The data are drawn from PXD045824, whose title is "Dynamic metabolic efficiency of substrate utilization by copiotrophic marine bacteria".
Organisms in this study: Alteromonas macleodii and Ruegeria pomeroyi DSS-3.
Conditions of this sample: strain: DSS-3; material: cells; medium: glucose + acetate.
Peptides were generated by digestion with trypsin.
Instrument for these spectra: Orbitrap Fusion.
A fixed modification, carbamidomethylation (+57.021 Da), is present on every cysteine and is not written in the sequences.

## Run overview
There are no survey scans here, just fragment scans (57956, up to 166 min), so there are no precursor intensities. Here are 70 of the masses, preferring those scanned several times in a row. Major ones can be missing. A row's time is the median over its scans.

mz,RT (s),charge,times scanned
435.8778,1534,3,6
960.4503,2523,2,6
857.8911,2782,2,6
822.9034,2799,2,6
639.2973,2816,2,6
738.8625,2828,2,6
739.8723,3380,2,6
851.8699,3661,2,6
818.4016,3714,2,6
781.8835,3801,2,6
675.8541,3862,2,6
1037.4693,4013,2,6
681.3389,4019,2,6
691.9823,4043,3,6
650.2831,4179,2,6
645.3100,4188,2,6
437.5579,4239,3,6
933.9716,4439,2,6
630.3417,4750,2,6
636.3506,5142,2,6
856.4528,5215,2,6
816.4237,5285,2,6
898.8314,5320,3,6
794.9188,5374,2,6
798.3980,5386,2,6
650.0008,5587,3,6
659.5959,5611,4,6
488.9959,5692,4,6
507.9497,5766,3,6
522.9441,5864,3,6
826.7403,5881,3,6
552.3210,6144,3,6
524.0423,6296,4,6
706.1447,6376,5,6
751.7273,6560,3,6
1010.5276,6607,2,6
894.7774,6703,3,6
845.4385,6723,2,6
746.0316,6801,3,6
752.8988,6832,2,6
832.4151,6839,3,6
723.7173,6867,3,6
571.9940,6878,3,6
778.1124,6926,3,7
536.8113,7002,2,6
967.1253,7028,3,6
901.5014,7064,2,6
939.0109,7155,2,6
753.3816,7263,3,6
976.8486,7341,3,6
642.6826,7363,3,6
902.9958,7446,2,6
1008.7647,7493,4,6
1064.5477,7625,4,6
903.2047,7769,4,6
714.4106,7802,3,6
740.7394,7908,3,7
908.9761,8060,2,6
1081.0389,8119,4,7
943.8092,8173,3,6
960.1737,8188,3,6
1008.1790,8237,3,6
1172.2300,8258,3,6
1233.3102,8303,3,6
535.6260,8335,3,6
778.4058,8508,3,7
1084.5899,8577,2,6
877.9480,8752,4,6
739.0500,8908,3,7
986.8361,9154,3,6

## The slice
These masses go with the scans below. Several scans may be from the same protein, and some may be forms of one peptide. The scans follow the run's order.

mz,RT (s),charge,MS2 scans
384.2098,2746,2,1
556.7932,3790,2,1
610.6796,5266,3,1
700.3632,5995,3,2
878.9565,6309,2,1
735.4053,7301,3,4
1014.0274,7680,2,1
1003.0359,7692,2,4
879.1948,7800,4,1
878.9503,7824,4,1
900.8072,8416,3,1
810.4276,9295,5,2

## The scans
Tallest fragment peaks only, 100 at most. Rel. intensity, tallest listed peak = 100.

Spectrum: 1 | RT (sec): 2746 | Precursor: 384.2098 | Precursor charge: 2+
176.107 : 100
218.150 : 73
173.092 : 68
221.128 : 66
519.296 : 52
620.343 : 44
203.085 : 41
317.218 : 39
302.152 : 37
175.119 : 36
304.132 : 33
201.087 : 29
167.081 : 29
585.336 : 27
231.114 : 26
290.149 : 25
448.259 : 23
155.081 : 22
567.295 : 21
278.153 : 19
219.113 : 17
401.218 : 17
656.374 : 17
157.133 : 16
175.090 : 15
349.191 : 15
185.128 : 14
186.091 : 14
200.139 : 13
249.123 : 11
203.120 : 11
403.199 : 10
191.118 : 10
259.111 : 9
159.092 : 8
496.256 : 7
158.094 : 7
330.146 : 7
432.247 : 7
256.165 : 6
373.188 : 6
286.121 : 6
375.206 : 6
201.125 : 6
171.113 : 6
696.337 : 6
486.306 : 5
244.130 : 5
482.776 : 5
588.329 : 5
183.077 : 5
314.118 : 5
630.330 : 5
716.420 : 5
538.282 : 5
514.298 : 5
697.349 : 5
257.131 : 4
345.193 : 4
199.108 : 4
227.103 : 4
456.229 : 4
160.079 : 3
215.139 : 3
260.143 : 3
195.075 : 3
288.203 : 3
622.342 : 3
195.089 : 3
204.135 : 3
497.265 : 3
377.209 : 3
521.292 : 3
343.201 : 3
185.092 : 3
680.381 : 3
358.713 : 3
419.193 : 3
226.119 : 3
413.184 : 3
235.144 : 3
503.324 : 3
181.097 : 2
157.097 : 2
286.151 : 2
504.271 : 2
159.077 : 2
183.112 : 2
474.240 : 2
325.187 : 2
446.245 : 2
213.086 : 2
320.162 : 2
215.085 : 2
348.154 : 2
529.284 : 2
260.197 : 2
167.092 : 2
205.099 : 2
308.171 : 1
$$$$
Shortlist:
* FTAMVAK [very strong]
From: GST N-terminal domain-containing protein (SPO0403, Q5LWD9)
Fragment ions: {"y2-18": 200.139, "y2-17": 201.125, "y2": 218.150, "a2": 221.128, "b2-18": 231.114, "b2": 249.123, "int(TAM-18)": 286.121, "b3-18": 302.152, "int(TAM)": 304.132, "y3": 317.218, "b3": 320.162, "int(AMVA)": 373.188, "precursor-18^2+": 375.206, "int(TAMV)": 403.199, "y4": 448.259, "y5": 519.296, "y6": 620.343}
Further peaks fit a co-eluting peptide: AEAFAMK, charge 2, m/z 384.19; its peaks: b2 201.087, y2 278.153, y3 349.191, b4 419.193, y4 496.256, y5 567.295, y6 696.337

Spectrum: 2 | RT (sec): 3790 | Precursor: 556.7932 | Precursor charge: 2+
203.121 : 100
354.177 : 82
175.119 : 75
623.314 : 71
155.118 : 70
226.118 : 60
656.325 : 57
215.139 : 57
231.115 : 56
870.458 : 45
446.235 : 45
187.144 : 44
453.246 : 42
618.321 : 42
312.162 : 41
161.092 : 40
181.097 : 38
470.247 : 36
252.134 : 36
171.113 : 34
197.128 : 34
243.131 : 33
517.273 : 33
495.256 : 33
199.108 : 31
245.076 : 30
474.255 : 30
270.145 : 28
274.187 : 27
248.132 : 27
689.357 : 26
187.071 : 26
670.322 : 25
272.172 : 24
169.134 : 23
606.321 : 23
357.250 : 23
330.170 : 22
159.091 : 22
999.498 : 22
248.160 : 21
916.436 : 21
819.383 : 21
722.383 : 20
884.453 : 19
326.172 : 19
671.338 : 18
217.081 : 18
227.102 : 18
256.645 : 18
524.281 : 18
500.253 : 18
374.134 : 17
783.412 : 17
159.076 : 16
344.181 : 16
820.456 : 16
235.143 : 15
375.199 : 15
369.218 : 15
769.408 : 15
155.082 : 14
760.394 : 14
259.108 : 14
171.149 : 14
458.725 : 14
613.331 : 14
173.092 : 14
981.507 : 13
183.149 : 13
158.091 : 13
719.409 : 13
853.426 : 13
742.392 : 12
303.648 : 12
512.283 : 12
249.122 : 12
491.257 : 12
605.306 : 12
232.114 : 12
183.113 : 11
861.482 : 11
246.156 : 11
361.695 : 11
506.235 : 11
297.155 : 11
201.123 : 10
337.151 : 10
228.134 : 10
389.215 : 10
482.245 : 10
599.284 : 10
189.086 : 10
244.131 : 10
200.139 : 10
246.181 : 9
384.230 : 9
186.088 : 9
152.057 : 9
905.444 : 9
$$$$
Shortlist:
* IETLWSHAR [very strong]
From: GST N-terminal domain-containing protein (SPO0403, Q5LWD9)
Fragment ions: {"y1-17": 158.091, "immonium W": 159.091, "y1": 175.119, "a2": 215.139, "b2": 243.131, "y2": 246.156, "b3-18": 326.172, "b3": 344.181, "y4": 470.247, "y8^2+": 500.253, "y5": 656.325, "y6": 769.408, "y7-17": 853.426, "y7": 870.458, "y8": 999.498}

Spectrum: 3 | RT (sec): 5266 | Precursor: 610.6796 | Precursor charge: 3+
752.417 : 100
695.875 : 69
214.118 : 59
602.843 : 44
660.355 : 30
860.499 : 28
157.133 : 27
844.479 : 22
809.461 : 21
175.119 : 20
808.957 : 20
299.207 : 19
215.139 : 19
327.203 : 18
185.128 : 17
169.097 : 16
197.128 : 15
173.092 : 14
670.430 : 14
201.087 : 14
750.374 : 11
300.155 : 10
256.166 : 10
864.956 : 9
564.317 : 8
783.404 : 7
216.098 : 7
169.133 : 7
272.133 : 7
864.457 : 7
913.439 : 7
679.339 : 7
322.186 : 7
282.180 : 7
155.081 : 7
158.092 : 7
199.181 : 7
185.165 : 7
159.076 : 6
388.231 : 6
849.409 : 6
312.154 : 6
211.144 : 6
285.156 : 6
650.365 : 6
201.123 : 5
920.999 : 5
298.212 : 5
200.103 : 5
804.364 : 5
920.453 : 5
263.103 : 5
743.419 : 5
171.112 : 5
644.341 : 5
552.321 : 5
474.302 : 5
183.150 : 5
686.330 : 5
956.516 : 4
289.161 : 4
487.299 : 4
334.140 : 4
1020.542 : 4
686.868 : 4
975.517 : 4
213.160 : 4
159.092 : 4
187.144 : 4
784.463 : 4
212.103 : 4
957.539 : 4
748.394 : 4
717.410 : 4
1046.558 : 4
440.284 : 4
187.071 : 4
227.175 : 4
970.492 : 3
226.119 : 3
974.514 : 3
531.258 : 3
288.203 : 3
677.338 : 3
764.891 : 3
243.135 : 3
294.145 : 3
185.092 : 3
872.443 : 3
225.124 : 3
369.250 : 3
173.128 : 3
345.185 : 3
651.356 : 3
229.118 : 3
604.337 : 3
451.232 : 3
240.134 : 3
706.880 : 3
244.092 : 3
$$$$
Shortlist:
* AAAILADTSRPLYVVGGR [very strong]
From: Transcriptional regulator, RpiR family (SPO2602, Q5LQ93)
Fragment ions: {"int(AI-28)": 157.133, "y1-17": 158.092, "int(AD-28)": 159.076, "y1": 175.119, "int(PL-28)": 183.150, "int(AI)": 185.128, "int(AD)": 187.071, "int(IL-28)": 199.181, "int(PL)": 211.144, "b3": 214.118, "int(IL)": 227.175, "int(AAI)": 256.166, "y3-17": 272.133, "y3": 289.161, "int(AIL)": 298.212, "a4": 299.207, "int(LAD)": 300.155, "b4": 327.203, "int(TSR)": 345.185, "int(AAIL)": 369.250, "y4": 388.231, "b5": 440.284, "y5": 487.299, "y10^2+": 552.321, "y11^2+": 602.843, "y6": 650.365, "y12-18^2+": 651.356, "y12^2+": 660.355, "y13-18^2+": 686.868, "y13^2+": 695.875, "y14-18^2+": 743.419, "y14^2+": 752.417, "y15^2+": 808.957, "y15^2+ isotope": 809.461, "y16^2+": 844.479, "y8": 860.499}

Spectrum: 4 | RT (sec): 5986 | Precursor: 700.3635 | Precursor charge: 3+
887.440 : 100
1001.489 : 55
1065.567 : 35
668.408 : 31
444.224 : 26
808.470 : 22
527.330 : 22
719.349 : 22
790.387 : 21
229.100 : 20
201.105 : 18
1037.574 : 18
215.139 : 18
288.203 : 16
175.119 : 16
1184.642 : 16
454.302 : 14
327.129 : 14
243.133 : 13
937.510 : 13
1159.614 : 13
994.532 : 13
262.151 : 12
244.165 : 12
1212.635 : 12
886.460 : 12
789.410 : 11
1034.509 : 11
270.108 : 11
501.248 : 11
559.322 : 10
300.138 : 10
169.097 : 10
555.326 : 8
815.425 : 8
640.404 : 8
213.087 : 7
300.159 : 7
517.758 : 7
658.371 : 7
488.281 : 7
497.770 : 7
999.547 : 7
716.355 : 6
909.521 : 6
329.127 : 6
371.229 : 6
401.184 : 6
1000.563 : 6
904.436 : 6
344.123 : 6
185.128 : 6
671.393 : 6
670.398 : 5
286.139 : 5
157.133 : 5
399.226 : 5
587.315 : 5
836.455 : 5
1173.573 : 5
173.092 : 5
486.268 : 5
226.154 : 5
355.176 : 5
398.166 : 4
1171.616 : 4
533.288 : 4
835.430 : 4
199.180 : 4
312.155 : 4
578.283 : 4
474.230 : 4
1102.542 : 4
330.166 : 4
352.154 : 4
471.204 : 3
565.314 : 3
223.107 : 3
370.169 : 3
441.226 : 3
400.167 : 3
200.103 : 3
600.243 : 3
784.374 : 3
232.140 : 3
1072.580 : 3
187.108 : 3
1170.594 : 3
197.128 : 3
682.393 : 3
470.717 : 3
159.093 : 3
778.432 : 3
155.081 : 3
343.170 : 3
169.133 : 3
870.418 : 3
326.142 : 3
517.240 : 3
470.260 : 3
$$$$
Shortlist:
* ADRLVLPGDGAFPACAAELR [very strong]
From: Imidazole glycerol phosphate synthase subunit HisH (hisH, Q5LU93)
Fragment ions: {"y1": 175.119, "int(PGD)": 270.108, "y2": 288.203, "b3-17": 326.142, "int(PGDG)": 327.129, "int(PAC)": 329.127, "b3": 343.170, "int(PGDGA)": 398.166, "int(PACA)": 400.167, "y8^2+": 444.224, "int(PACAA)": 471.204, "y4": 488.281, "b10^2+": 497.770, "y9^2+": 517.758, "a5": 527.330, "b11^2+": 533.288, "b5": 555.326, "y5": 559.322, "int(PACAAE)": 600.243, "b6": 668.408, "y6": 719.349, "y7": 790.387, "y8-17": 870.418, "y8": 887.440, "a9": 909.521, "b9": 937.510, "b10": 994.532, "y9": 1034.509, "a11": 1037.574, "b11": 1065.567, "a12": 1184.642, "b12": 1212.635}

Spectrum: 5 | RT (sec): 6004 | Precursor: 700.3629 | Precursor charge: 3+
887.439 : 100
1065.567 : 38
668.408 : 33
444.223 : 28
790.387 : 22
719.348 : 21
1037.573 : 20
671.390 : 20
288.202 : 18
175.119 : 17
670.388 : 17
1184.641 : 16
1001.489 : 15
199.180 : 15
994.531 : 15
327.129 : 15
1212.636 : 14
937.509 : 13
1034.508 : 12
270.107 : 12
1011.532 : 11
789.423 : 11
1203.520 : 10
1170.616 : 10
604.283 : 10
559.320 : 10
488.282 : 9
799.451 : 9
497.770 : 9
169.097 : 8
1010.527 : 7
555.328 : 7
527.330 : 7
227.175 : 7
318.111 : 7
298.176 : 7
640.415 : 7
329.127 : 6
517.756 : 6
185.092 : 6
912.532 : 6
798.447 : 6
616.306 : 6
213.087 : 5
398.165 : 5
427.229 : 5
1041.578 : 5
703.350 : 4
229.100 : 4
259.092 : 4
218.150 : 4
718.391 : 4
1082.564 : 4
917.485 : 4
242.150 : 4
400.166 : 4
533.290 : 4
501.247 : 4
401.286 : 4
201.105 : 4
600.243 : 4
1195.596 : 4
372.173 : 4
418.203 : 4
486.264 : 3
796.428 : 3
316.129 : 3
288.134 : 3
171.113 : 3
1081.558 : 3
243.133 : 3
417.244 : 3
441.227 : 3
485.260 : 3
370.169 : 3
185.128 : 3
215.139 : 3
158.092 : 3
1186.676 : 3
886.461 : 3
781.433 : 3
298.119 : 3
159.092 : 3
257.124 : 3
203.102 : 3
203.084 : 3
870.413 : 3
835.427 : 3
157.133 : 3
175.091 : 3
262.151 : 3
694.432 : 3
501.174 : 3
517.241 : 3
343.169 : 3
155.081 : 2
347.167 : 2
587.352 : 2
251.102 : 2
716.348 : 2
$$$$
The same precursor as scan 4 and at about the same time. The peaks in common include scan 4's y4, y5, y6, y7, y8, y8^2+, y9 and y9^2+.
Shortlist:
* ADRLVLPGDGAFPACAAELR [very strong]
From: Imidazole glycerol phosphate synthase subunit HisH (hisH, Q5LU93)
Fragment ions: {"int(PG)": 155.081, "y1-17": 158.092, "int(PA)": 169.097, "y1": 175.119, "int(EL-28)": 215.139, "int(EL)": 243.133, "int(PGD)": 270.107, "y2": 288.202, "int(PGDG)": 327.129, "int(PAC)": 329.127, "b3": 343.169, "int(PGDGA)": 398.165, "int(PACA)": 400.166, "y3": 417.244, "y8^2+": 444.223, "y4": 488.282, "b10^2+": 497.770, "y9^2+": 517.756, "a5": 527.330, "b11^2+": 533.290, "b5": 555.328, "y5": 559.320, "int(PACAAE)": 600.243, "a6": 640.415, "b6": 668.408, "y6": 719.348, "y7": 790.387, "y8-17": 870.413, "y8": 887.439, "b9": 937.509, "b10": 994.531, "y9": 1034.508, "a11": 1037.573, "b11": 1065.567, "a12": 1184.641, "b12": 1212.636}

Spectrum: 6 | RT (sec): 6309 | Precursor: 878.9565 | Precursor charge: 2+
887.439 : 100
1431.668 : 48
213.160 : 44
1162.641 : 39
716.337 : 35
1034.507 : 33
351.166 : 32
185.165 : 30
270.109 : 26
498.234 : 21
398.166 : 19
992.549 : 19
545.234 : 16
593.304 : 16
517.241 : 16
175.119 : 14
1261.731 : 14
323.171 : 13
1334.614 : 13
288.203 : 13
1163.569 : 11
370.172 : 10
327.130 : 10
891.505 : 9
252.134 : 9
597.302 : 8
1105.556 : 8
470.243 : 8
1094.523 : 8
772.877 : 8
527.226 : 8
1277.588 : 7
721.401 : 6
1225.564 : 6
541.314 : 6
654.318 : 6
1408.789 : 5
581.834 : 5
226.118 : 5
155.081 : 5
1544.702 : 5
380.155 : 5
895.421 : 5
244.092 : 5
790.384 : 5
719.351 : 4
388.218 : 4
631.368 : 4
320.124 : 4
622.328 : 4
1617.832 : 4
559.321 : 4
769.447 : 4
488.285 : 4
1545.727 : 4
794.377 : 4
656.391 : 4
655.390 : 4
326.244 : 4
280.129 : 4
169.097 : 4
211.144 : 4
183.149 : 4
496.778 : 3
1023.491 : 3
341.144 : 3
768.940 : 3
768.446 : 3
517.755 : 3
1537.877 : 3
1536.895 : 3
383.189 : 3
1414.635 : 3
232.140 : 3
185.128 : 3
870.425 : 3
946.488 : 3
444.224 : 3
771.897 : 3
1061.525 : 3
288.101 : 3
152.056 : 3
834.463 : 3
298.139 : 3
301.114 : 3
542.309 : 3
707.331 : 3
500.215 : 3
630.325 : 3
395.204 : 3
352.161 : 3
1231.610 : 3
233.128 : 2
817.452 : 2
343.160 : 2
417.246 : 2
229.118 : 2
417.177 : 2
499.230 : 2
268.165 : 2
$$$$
Against scan 5, this peptide measures about 342.17 Da lighter. Shared peaks include scan 5's y4, y5, y6, y7, y8, y8^2+, y9 and y9^2+. Shifted by that mass: scan 5's b5 to 213.160 (b2 here), b6 to 326.244 (b3 here).
Shortlist:
* LVLPGDGAFPACAAELR [very strong]
From: Imidazole glycerol phosphate synthase subunit HisH (hisH, Q5LU93)
Fragment ions: {"int(PG)": 155.081, "int(PA)": 169.097, "y1": 175.119, "int(LP-28)": 183.149, "a2": 185.165, "int(LP)": 211.144, "b2": 213.160, "int(DGA)": 244.092, "int(LPG)": 268.165, "int(PGD)": 270.109, "y2": 288.203, "int(GDGA)": 301.114, "b3": 326.244, "int(PGDG)": 327.130, "int(LPGD)": 383.189, "int(PGDGA)": 398.166, "y3": 417.246, "y8^2+": 444.224, "y4": 488.285, "y9^2+": 517.755, "y5-18": 541.314, "int(PGDGAF)": 545.234, "y5": 559.321, "y14-18^2+": 707.331, "y14^2+": 716.337, "y6": 719.351, "y15^2+": 772.877, "y7": 790.384, "y8": 887.439, "y9": 1034.507, "y12": 1277.588, "y13": 1334.614, "y14-17": 1414.635, "y14": 1431.668}

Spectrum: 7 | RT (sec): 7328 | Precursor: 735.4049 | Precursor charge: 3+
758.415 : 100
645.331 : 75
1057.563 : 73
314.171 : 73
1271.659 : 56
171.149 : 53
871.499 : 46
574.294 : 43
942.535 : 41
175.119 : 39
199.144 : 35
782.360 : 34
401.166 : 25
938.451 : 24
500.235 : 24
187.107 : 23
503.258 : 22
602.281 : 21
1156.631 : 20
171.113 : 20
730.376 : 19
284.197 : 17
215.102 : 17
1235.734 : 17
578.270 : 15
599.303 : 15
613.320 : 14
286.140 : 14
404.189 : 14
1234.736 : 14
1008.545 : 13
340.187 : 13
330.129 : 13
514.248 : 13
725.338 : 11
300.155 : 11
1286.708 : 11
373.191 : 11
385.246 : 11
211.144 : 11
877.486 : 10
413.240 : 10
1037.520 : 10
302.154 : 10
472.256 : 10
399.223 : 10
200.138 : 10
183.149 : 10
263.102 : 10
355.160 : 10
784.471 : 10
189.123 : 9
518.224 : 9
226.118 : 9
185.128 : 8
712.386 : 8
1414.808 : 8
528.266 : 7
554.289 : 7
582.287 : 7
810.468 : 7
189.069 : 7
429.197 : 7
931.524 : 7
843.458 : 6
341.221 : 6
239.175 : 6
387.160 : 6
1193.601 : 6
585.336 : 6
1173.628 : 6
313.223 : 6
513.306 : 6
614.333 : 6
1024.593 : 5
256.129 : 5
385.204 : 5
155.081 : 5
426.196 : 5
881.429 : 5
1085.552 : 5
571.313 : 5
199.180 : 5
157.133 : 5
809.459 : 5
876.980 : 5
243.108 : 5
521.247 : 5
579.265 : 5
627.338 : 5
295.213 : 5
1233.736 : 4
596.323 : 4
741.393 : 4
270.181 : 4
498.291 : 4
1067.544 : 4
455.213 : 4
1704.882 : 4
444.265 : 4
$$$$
Shortlist:
* AKLAETGLFNQIKPLEFDVA [very strong]
From: D-3-phosphoglycerate dehydrogenase (serA, Q5LN57)
Fragment ions: {"y2-18": 171.113, "y2": 189.123, "b2": 200.138, "y3-18": 286.140, "b3-18": 295.213, "b3": 313.223, "b5": 513.306, "y10-18^2+": 571.313, "y13-18^2+": 758.415, "b16^2+": 877.486, "b9": 931.524, "b18^2+": 1008.545, "b11": 1173.628, "b12": 1286.708, "b13": 1414.808}

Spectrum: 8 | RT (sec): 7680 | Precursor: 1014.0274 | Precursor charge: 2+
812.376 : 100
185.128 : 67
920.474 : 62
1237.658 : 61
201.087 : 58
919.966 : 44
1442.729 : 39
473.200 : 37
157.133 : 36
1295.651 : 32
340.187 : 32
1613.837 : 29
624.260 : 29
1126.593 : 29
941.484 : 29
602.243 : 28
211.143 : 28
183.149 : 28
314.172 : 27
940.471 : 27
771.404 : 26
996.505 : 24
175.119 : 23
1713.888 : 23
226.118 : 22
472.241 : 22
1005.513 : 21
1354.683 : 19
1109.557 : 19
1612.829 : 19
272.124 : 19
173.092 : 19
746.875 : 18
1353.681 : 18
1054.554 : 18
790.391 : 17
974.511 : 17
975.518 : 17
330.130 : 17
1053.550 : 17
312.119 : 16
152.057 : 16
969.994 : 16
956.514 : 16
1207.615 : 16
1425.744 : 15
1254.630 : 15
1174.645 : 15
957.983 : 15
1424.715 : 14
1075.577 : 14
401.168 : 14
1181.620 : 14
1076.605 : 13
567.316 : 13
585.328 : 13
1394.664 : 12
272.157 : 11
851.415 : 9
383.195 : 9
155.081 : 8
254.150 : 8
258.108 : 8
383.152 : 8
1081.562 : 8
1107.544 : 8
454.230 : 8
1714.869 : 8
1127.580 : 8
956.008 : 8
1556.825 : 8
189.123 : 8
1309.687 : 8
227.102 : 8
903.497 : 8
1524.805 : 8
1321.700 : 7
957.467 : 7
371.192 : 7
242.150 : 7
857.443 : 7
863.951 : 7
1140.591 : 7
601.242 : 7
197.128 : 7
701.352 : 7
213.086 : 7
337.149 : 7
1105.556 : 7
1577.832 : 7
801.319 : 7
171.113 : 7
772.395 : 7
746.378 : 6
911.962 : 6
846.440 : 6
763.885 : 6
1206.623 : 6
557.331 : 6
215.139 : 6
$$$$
Shortlist:
* LAETGLFNQIKPLEFDVA with a sodium ion in place of a proton (+21.982 Da) (unlocalised) [strong]
From: D-3-phosphoglycerate dehydrogenase (serA, Q5LN57)
Fragment ions: {"a2": 157.133, "y2-18": 171.113, "b2": 185.128, "y2": 189.123, "b3": 314.172, "int(PLE)": 340.187, "b5-18": 454.230, "b5": 472.241, "y4": 473.200, "a6": 557.331, "b6-18": 567.316, "b6": 585.328, "y5": 602.243, "int(PLEFD(na))": 624.260, "y7": 812.376, "b8": 846.440, "y15^2+": 857.443, "b16^2+": 919.966, "b16^2+ isotope": 920.474, "y8": 940.471, "y17^2+": 957.467, "b9": 974.511, "b9 isotope": 975.518, "precursor-17^2+": 1005.513, "y9": 1053.550, "y9 isotope": 1054.554, "y10": 1181.620, "y11": 1295.651, "y12-18": 1424.715, "y12": 1442.729, "y14": 1612.829, "y14 isotope": 1613.837, "y15": 1713.888}

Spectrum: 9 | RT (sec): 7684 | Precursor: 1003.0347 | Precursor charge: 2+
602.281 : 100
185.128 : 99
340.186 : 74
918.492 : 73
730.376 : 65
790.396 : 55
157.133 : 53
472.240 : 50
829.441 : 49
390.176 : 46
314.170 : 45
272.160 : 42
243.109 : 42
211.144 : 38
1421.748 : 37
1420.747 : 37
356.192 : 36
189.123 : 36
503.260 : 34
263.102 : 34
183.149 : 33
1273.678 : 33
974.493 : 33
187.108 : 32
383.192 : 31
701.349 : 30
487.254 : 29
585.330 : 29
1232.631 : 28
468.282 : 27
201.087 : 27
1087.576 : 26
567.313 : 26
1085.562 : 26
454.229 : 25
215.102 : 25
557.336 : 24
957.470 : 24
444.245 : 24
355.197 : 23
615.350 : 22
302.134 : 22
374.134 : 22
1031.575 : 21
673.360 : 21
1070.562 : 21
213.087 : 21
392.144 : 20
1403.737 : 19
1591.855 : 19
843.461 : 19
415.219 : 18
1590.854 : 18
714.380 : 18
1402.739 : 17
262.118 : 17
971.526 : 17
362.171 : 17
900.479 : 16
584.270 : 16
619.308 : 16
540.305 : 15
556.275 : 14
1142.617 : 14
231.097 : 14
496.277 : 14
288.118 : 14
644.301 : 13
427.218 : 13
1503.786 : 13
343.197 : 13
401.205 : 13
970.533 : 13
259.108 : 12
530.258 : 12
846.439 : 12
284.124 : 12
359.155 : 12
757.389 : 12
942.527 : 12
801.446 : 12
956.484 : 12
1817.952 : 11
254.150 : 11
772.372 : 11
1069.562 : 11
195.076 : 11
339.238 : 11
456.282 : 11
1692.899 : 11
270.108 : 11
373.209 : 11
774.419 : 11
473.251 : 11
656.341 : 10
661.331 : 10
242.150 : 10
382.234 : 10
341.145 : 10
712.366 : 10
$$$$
Against scan 8, the neutral mass is about 21.99 Da lighter. Shared peaks include that scan's b2, b3, b5, b6, b8, b9 and y2. Moved by the same mass: that scan's y7 to 790.396, y8 to 918.492, y9 to 1031.575, y11 to 1273.678, y12 to 1420.747.
Shortlist:
* LAETGLFNQIKPLEFDVA [very strong]
From: D-3-phosphoglycerate dehydrogenase (serA, Q5LN57)
Fragment ions: {"a2": 157.133, "b2": 185.128, "y2": 189.123, "int(TGL-18)": 254.150, "int(ETG-18)": 270.108, "int(TGL)": 272.160, "int(AET-18)": 284.124, "int(ETG)": 288.118, "int(AET)": 302.134, "b3": 314.170, "int(IKP)": 339.238, "int(PLE)": 340.186, "int(NQI)": 356.192, "int(AETG)": 359.155, "int(FDV)": 362.171, "int(EFD-18)": 374.134, "int(FNQ)": 390.176, "int(EFD)": 392.144, "int(ETGL)": 401.205, "b4": 415.219, "a5": 444.245, "b5-18": 454.229, "int(KPLE)": 468.282, "b5": 472.240, "int(PLEF)": 487.254, "int(LFNQ)": 503.260, "b6-18": 567.313, "b6": 585.330, "int(PLEFD)": 602.281, "int(PLEFDV)": 701.349, "b7-18": 714.380, "y7": 790.396, "b8": 846.439, "y8-18": 900.479, "y8": 918.492, "b9-18": 956.484, "b9-17": 957.470, "b9": 974.493, "y9": 1031.575, "b10-18": 1069.562, "b10": 1087.576, "y10-17": 1142.617, "y11": 1273.678, "y12-18": 1402.739, "y12-18 isotope": 1403.737, "y12": 1420.747, "y12 isotope": 1421.748, "y14": 1590.854, "y14 isotope": 1591.855}

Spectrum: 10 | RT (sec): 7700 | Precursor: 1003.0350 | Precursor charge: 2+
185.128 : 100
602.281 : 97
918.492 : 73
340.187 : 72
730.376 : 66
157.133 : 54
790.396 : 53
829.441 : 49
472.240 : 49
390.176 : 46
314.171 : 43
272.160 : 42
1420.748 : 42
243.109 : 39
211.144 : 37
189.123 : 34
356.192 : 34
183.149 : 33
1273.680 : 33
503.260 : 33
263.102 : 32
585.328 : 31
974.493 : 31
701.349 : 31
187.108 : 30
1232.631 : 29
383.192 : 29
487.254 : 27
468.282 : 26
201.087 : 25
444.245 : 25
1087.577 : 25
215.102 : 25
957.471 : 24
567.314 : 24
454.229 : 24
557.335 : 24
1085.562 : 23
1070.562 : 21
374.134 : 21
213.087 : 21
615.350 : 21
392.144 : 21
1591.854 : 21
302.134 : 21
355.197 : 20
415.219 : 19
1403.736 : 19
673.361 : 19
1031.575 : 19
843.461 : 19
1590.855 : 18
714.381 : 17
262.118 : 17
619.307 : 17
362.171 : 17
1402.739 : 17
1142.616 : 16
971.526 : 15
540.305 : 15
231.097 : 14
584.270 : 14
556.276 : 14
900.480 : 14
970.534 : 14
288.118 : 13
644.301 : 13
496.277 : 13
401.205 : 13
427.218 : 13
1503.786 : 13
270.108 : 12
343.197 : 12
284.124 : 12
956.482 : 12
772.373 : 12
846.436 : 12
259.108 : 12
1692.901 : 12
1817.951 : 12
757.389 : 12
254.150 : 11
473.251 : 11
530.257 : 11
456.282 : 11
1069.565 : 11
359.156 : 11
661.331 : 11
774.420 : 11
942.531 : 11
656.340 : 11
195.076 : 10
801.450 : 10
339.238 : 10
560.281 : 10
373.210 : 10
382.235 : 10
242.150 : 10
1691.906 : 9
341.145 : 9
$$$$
Same precursor as scan 9 and at about the same time. Recurring here: that scan's b10, y2, y7, y8, y9, y11, y12 and y14.
Shortlist:
* LAETGLFNQIKPLEFDVA [very strong]
From: D-3-phosphoglycerate dehydrogenase (serA, Q5LN57)
Fragment ions: {"a2": 157.133, "b2": 185.128, "y2": 189.123, "int(TGL-18)": 254.150, "int(ETG-18)": 270.108, "int(TGL)": 272.160, "int(AET-18)": 284.124, "int(ETG)": 288.118, "int(AET)": 302.134, "b3": 314.171, "int(IKP)": 339.238, "int(PLE)": 340.187, "int(NQI)": 356.192, "int(AETG)": 359.156, "int(FDV)": 362.171, "int(EFD-18)": 374.134, "int(FNQ)": 390.176, "int(EFD)": 392.144, "int(ETGL)": 401.205, "b4": 415.219, "a5": 444.245, "b5-18": 454.229, "int(KPLE)": 468.282, "b5": 472.240, "int(PLEF)": 487.254, "int(LFNQ)": 503.260, "b6-18": 567.314, "b6": 585.328, "int(PLEFD)": 602.281, "int(PLEFDV)": 701.349, "b7-18": 714.381, "y7": 790.396, "b8": 846.436, "y8-18": 900.480, "y8": 918.492, "b9-18": 956.482, "b9-17": 957.471, "b9": 974.493, "y9": 1031.575, "b10-18": 1069.565, "b10": 1087.577, "y10-17": 1142.616, "y11": 1273.680, "y12-18": 1402.739, "y12-18 isotope": 1403.736, "y12": 1420.748, "y14": 1590.855, "y14 isotope": 1591.854, "y15": 1691.906, "y15 isotope": 1692.901}

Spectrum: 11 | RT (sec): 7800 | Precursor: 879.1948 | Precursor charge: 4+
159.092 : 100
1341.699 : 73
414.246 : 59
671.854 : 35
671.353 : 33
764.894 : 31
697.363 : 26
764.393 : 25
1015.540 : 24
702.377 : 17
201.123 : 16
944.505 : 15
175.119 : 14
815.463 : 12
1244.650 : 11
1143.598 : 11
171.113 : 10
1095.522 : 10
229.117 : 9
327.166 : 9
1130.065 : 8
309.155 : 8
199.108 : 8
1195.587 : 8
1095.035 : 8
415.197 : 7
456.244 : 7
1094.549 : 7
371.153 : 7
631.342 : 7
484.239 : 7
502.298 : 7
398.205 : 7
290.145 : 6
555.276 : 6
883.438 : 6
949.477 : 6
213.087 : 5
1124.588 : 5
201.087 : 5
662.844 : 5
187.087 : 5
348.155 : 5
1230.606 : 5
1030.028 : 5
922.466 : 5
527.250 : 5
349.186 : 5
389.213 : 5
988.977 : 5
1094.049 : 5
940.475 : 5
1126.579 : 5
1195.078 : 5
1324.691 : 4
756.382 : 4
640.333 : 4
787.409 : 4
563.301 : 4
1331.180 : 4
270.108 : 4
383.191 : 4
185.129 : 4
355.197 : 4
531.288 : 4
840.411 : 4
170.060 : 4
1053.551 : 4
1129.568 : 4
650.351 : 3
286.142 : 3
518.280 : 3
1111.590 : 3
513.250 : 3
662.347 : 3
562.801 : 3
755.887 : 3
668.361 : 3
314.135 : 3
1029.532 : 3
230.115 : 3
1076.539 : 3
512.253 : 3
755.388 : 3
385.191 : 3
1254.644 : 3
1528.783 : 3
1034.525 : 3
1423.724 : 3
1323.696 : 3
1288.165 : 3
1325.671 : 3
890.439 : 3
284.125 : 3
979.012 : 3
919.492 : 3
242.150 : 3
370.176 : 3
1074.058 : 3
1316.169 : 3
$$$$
Shortlist:
* TPDGIALGQSLAMAETLAERHPEAGLWPADPAAR via the M+1 peak [strong]
From: GST N-terminal domain-containing protein (SPO0403, Q5LWD9)
Fragment ions: {"immonium W": 159.092, "a2": 171.113, "y1": 175.119, "b2": 199.108, "int(GIA)": 242.150, "int(PDG)": 270.108, "int(PAD)": 284.125, "a3": 286.142, "b3": 314.135, "y7^2+": 349.186, "b4": 371.153, "int(PDGI)": 383.191, "y4": 414.246, "a5": 456.244, "b5": 484.239, "y5-17": 512.253, "y10-18^2+": 518.280, "b6": 555.276, "y11^2+": 562.801, "y11^2+ isotope": 563.301, "b7-18": 650.351, "b7": 668.361, "y7": 697.363, "y8": 883.438, "y17^2+": 922.466, "b10": 940.475, "y18^2+": 979.012, "y19^2+": 1029.532, "y19^2+ isotope": 1030.028, "b11": 1053.551, "y20^2+": 1094.049, "y20^2+ isotope": 1094.549, "b12": 1124.588, "y21^2+": 1129.568, "y21^2+ isotope": 1130.065, "b23^2+": 1195.078, "b23^2+ isotope": 1195.587, "b24^2+": 1230.606}

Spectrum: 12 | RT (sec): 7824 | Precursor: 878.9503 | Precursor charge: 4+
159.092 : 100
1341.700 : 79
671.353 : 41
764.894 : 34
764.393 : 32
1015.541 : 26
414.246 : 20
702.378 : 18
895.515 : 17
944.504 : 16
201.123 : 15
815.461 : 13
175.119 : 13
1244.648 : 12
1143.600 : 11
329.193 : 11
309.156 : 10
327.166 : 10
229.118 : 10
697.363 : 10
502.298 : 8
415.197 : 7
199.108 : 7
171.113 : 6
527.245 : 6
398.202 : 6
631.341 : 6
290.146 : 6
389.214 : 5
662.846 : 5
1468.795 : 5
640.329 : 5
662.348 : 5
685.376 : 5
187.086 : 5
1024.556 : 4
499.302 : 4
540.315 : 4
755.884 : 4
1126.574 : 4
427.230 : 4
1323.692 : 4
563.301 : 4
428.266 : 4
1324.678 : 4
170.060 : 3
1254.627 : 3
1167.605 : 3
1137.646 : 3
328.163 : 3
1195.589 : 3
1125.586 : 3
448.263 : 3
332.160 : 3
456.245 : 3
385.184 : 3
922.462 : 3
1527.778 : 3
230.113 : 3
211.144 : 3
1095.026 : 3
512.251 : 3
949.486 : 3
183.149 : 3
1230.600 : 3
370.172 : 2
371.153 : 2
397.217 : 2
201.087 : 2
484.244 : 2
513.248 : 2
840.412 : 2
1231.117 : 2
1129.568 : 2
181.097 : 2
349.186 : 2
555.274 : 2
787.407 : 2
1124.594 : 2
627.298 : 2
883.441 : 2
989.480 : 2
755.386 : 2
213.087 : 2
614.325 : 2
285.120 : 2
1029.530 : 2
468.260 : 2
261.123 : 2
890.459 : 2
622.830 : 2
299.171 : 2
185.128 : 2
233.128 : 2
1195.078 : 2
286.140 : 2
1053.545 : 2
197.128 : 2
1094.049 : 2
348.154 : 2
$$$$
Shortlist:
* TPDGIALGQSLAMAETLAERHPEAGLWPADPAAR [strong]
From: GST N-terminal domain-containing protein (SPO0403, Q5LWD9)
Fragment ions: {"immonium W": 159.092, "a2": 171.113, "y1": 175.119, "b2-18": 181.097, "b2": 199.108, "a3": 286.140, "int(LGQ)": 299.171, "y7^2+": 349.186, "b4": 371.153, "y4-17": 397.217, "y4": 414.246, "a5": 456.245, "int(LWPA)": 468.260, "b5": 484.244, "y5-17": 512.251, "b6": 555.274, "y7": 697.363, "y8": 883.441, "y17^2+": 922.462, "y19^2+": 1029.530, "y20^2+": 1094.049, "b12": 1124.594, "y21^2+": 1129.568}

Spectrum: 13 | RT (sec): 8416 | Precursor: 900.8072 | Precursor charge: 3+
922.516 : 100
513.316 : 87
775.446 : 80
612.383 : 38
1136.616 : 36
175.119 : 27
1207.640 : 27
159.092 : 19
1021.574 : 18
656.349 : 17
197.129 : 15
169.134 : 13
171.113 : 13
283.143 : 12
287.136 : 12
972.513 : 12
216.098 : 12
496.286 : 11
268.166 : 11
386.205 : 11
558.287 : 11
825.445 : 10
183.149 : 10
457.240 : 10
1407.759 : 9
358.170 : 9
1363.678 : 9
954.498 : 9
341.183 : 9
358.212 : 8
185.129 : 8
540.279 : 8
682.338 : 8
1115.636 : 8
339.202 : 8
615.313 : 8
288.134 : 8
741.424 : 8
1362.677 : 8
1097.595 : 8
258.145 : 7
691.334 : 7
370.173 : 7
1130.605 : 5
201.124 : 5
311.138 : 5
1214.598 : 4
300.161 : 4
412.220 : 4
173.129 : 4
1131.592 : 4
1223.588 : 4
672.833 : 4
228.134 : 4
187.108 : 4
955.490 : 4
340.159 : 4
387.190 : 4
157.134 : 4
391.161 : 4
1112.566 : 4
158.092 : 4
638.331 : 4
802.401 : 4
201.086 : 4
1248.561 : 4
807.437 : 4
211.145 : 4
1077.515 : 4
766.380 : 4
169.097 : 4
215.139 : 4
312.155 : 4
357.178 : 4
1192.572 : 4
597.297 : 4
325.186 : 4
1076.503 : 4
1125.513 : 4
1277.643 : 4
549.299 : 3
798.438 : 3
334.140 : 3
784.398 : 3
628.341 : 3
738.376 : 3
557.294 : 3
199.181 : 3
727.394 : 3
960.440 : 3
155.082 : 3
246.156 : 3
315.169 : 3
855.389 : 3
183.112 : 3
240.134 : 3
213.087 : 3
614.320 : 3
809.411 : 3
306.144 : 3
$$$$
Shortlist:
* AVSGAATGPLFGTYSLADVFYVPVAAR [very strong]
From: GST N-terminal domain-containing protein (SPO0403, Q5LWD9)
Fragment ions: {"int(GP)": 155.082, "int(LA-28)": 157.134, "y1-17": 158.092, "int(VS-18)": 169.097, "int(VP-28)": 169.134, "b2": 171.113, "int(SL-28)": 173.129, "y1": 175.119, "int(SL-18)": 183.112, "int(PL-28)": 183.149, "int(LA)": 185.129, "int(VS)": 187.108, "int(VP)": 197.129, "int(SL)": 201.124, "int(PL)": 211.145, "int(SGA)": 216.098, "b3-18": 240.134, "y2": 246.156, "b3": 258.145, "int(GPL)": 268.166, "int(FY-28)": 283.143, "int(SGAA)": 287.136, "int(FGT-18)": 288.134, "y3-17": 300.161, "int(FGT)": 306.144, "int(FY)": 311.138, "b4": 315.169, "int(PVAA)": 339.202, "int(PLF)": 358.212, "b5": 386.205, "int(SLAD)": 387.190, "b6": 457.240, "y5-17": 496.286, "y5": 513.316, "b7-18": 540.279, "b7": 558.287, "b8-18": 597.297, "y6": 612.383, "b8": 615.313, "y7": 775.446, "b10-18": 807.437, "b10": 825.445, "y8": 922.516, "b11-18": 954.498, "b11": 972.513, "y9": 1021.574, "b13-18": 1112.566, "y10": 1136.616, "y11": 1207.640, "b15-18": 1362.677, "b15-18 isotope": 1363.678, "y13": 1407.759}

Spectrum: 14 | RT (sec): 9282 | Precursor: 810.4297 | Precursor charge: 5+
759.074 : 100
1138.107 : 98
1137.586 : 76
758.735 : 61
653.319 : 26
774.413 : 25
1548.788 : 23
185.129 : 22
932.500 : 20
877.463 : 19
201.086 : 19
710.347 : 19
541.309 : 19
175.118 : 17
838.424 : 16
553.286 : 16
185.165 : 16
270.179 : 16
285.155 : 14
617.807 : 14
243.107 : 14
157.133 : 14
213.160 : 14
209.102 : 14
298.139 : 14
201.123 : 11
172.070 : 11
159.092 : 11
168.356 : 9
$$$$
Shortlist: unidentified

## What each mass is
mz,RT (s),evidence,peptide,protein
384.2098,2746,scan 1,FTAMVAK,GST N-terminal domain-containing protein (Q5LWD9)
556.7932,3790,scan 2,IETLWSHAR,GST N-terminal domain-containing protein (Q5LWD9)
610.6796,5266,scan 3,AAAILADTSRPLYVVGGR,"Transcriptional regulator, RpiR family (Q5LQ93)"
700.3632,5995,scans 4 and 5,ADRLVLPGDGAFPACAAELR,hisH
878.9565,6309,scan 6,LVLPGDGAFPACAAELR,hisH
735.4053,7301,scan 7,AKLAETGLFNQIKPLEFDVA,serA
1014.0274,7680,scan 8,LAETGLFNQIKPLEFDVA with a sodium ion in place of a proton (+21.982 Da); the site is not settled,serA
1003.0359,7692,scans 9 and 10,LAETGLFNQIKPLEFDVA,serA
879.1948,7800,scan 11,TPDGIALGQSLAMAETLAERHPEAGLWPADPAAR via the M+1 peak,GST N-terminal domain-containing protein (Q5LWD9)
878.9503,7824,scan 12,TPDGIALGQSLAMAETLAERHPEAGLWPADPAAR,GST N-terminal domain-containing protein (Q5LWD9)
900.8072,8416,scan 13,AVSGAATGPLFGTYSLADVFYVPVAAR,GST N-terminal domain-containing protein (Q5LWD9)
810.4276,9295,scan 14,unlabelled,-

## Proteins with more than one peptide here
- Scans 1, 2, 11, 12 and 13: 4 peptides of GST N-terminal domain-containing protein (SPO0403, Q5LWD9). These scans cover residues 60-93, 138-173 and 284-290 of its 291 residues.
- Scans 4, 5 and 6: 2 peptides of Imidazole glycerol phosphate synthase subunit HisH (hisH, Q5LU93). These scans cover residues 44-63 of its 212 residues.
- Scans 7, 8, 9 and 10: 2 peptides of D-3-phosphoglycerate dehydrogenase (serA, Q5LN57). These scans cover residues 512-531 of its 531 residues.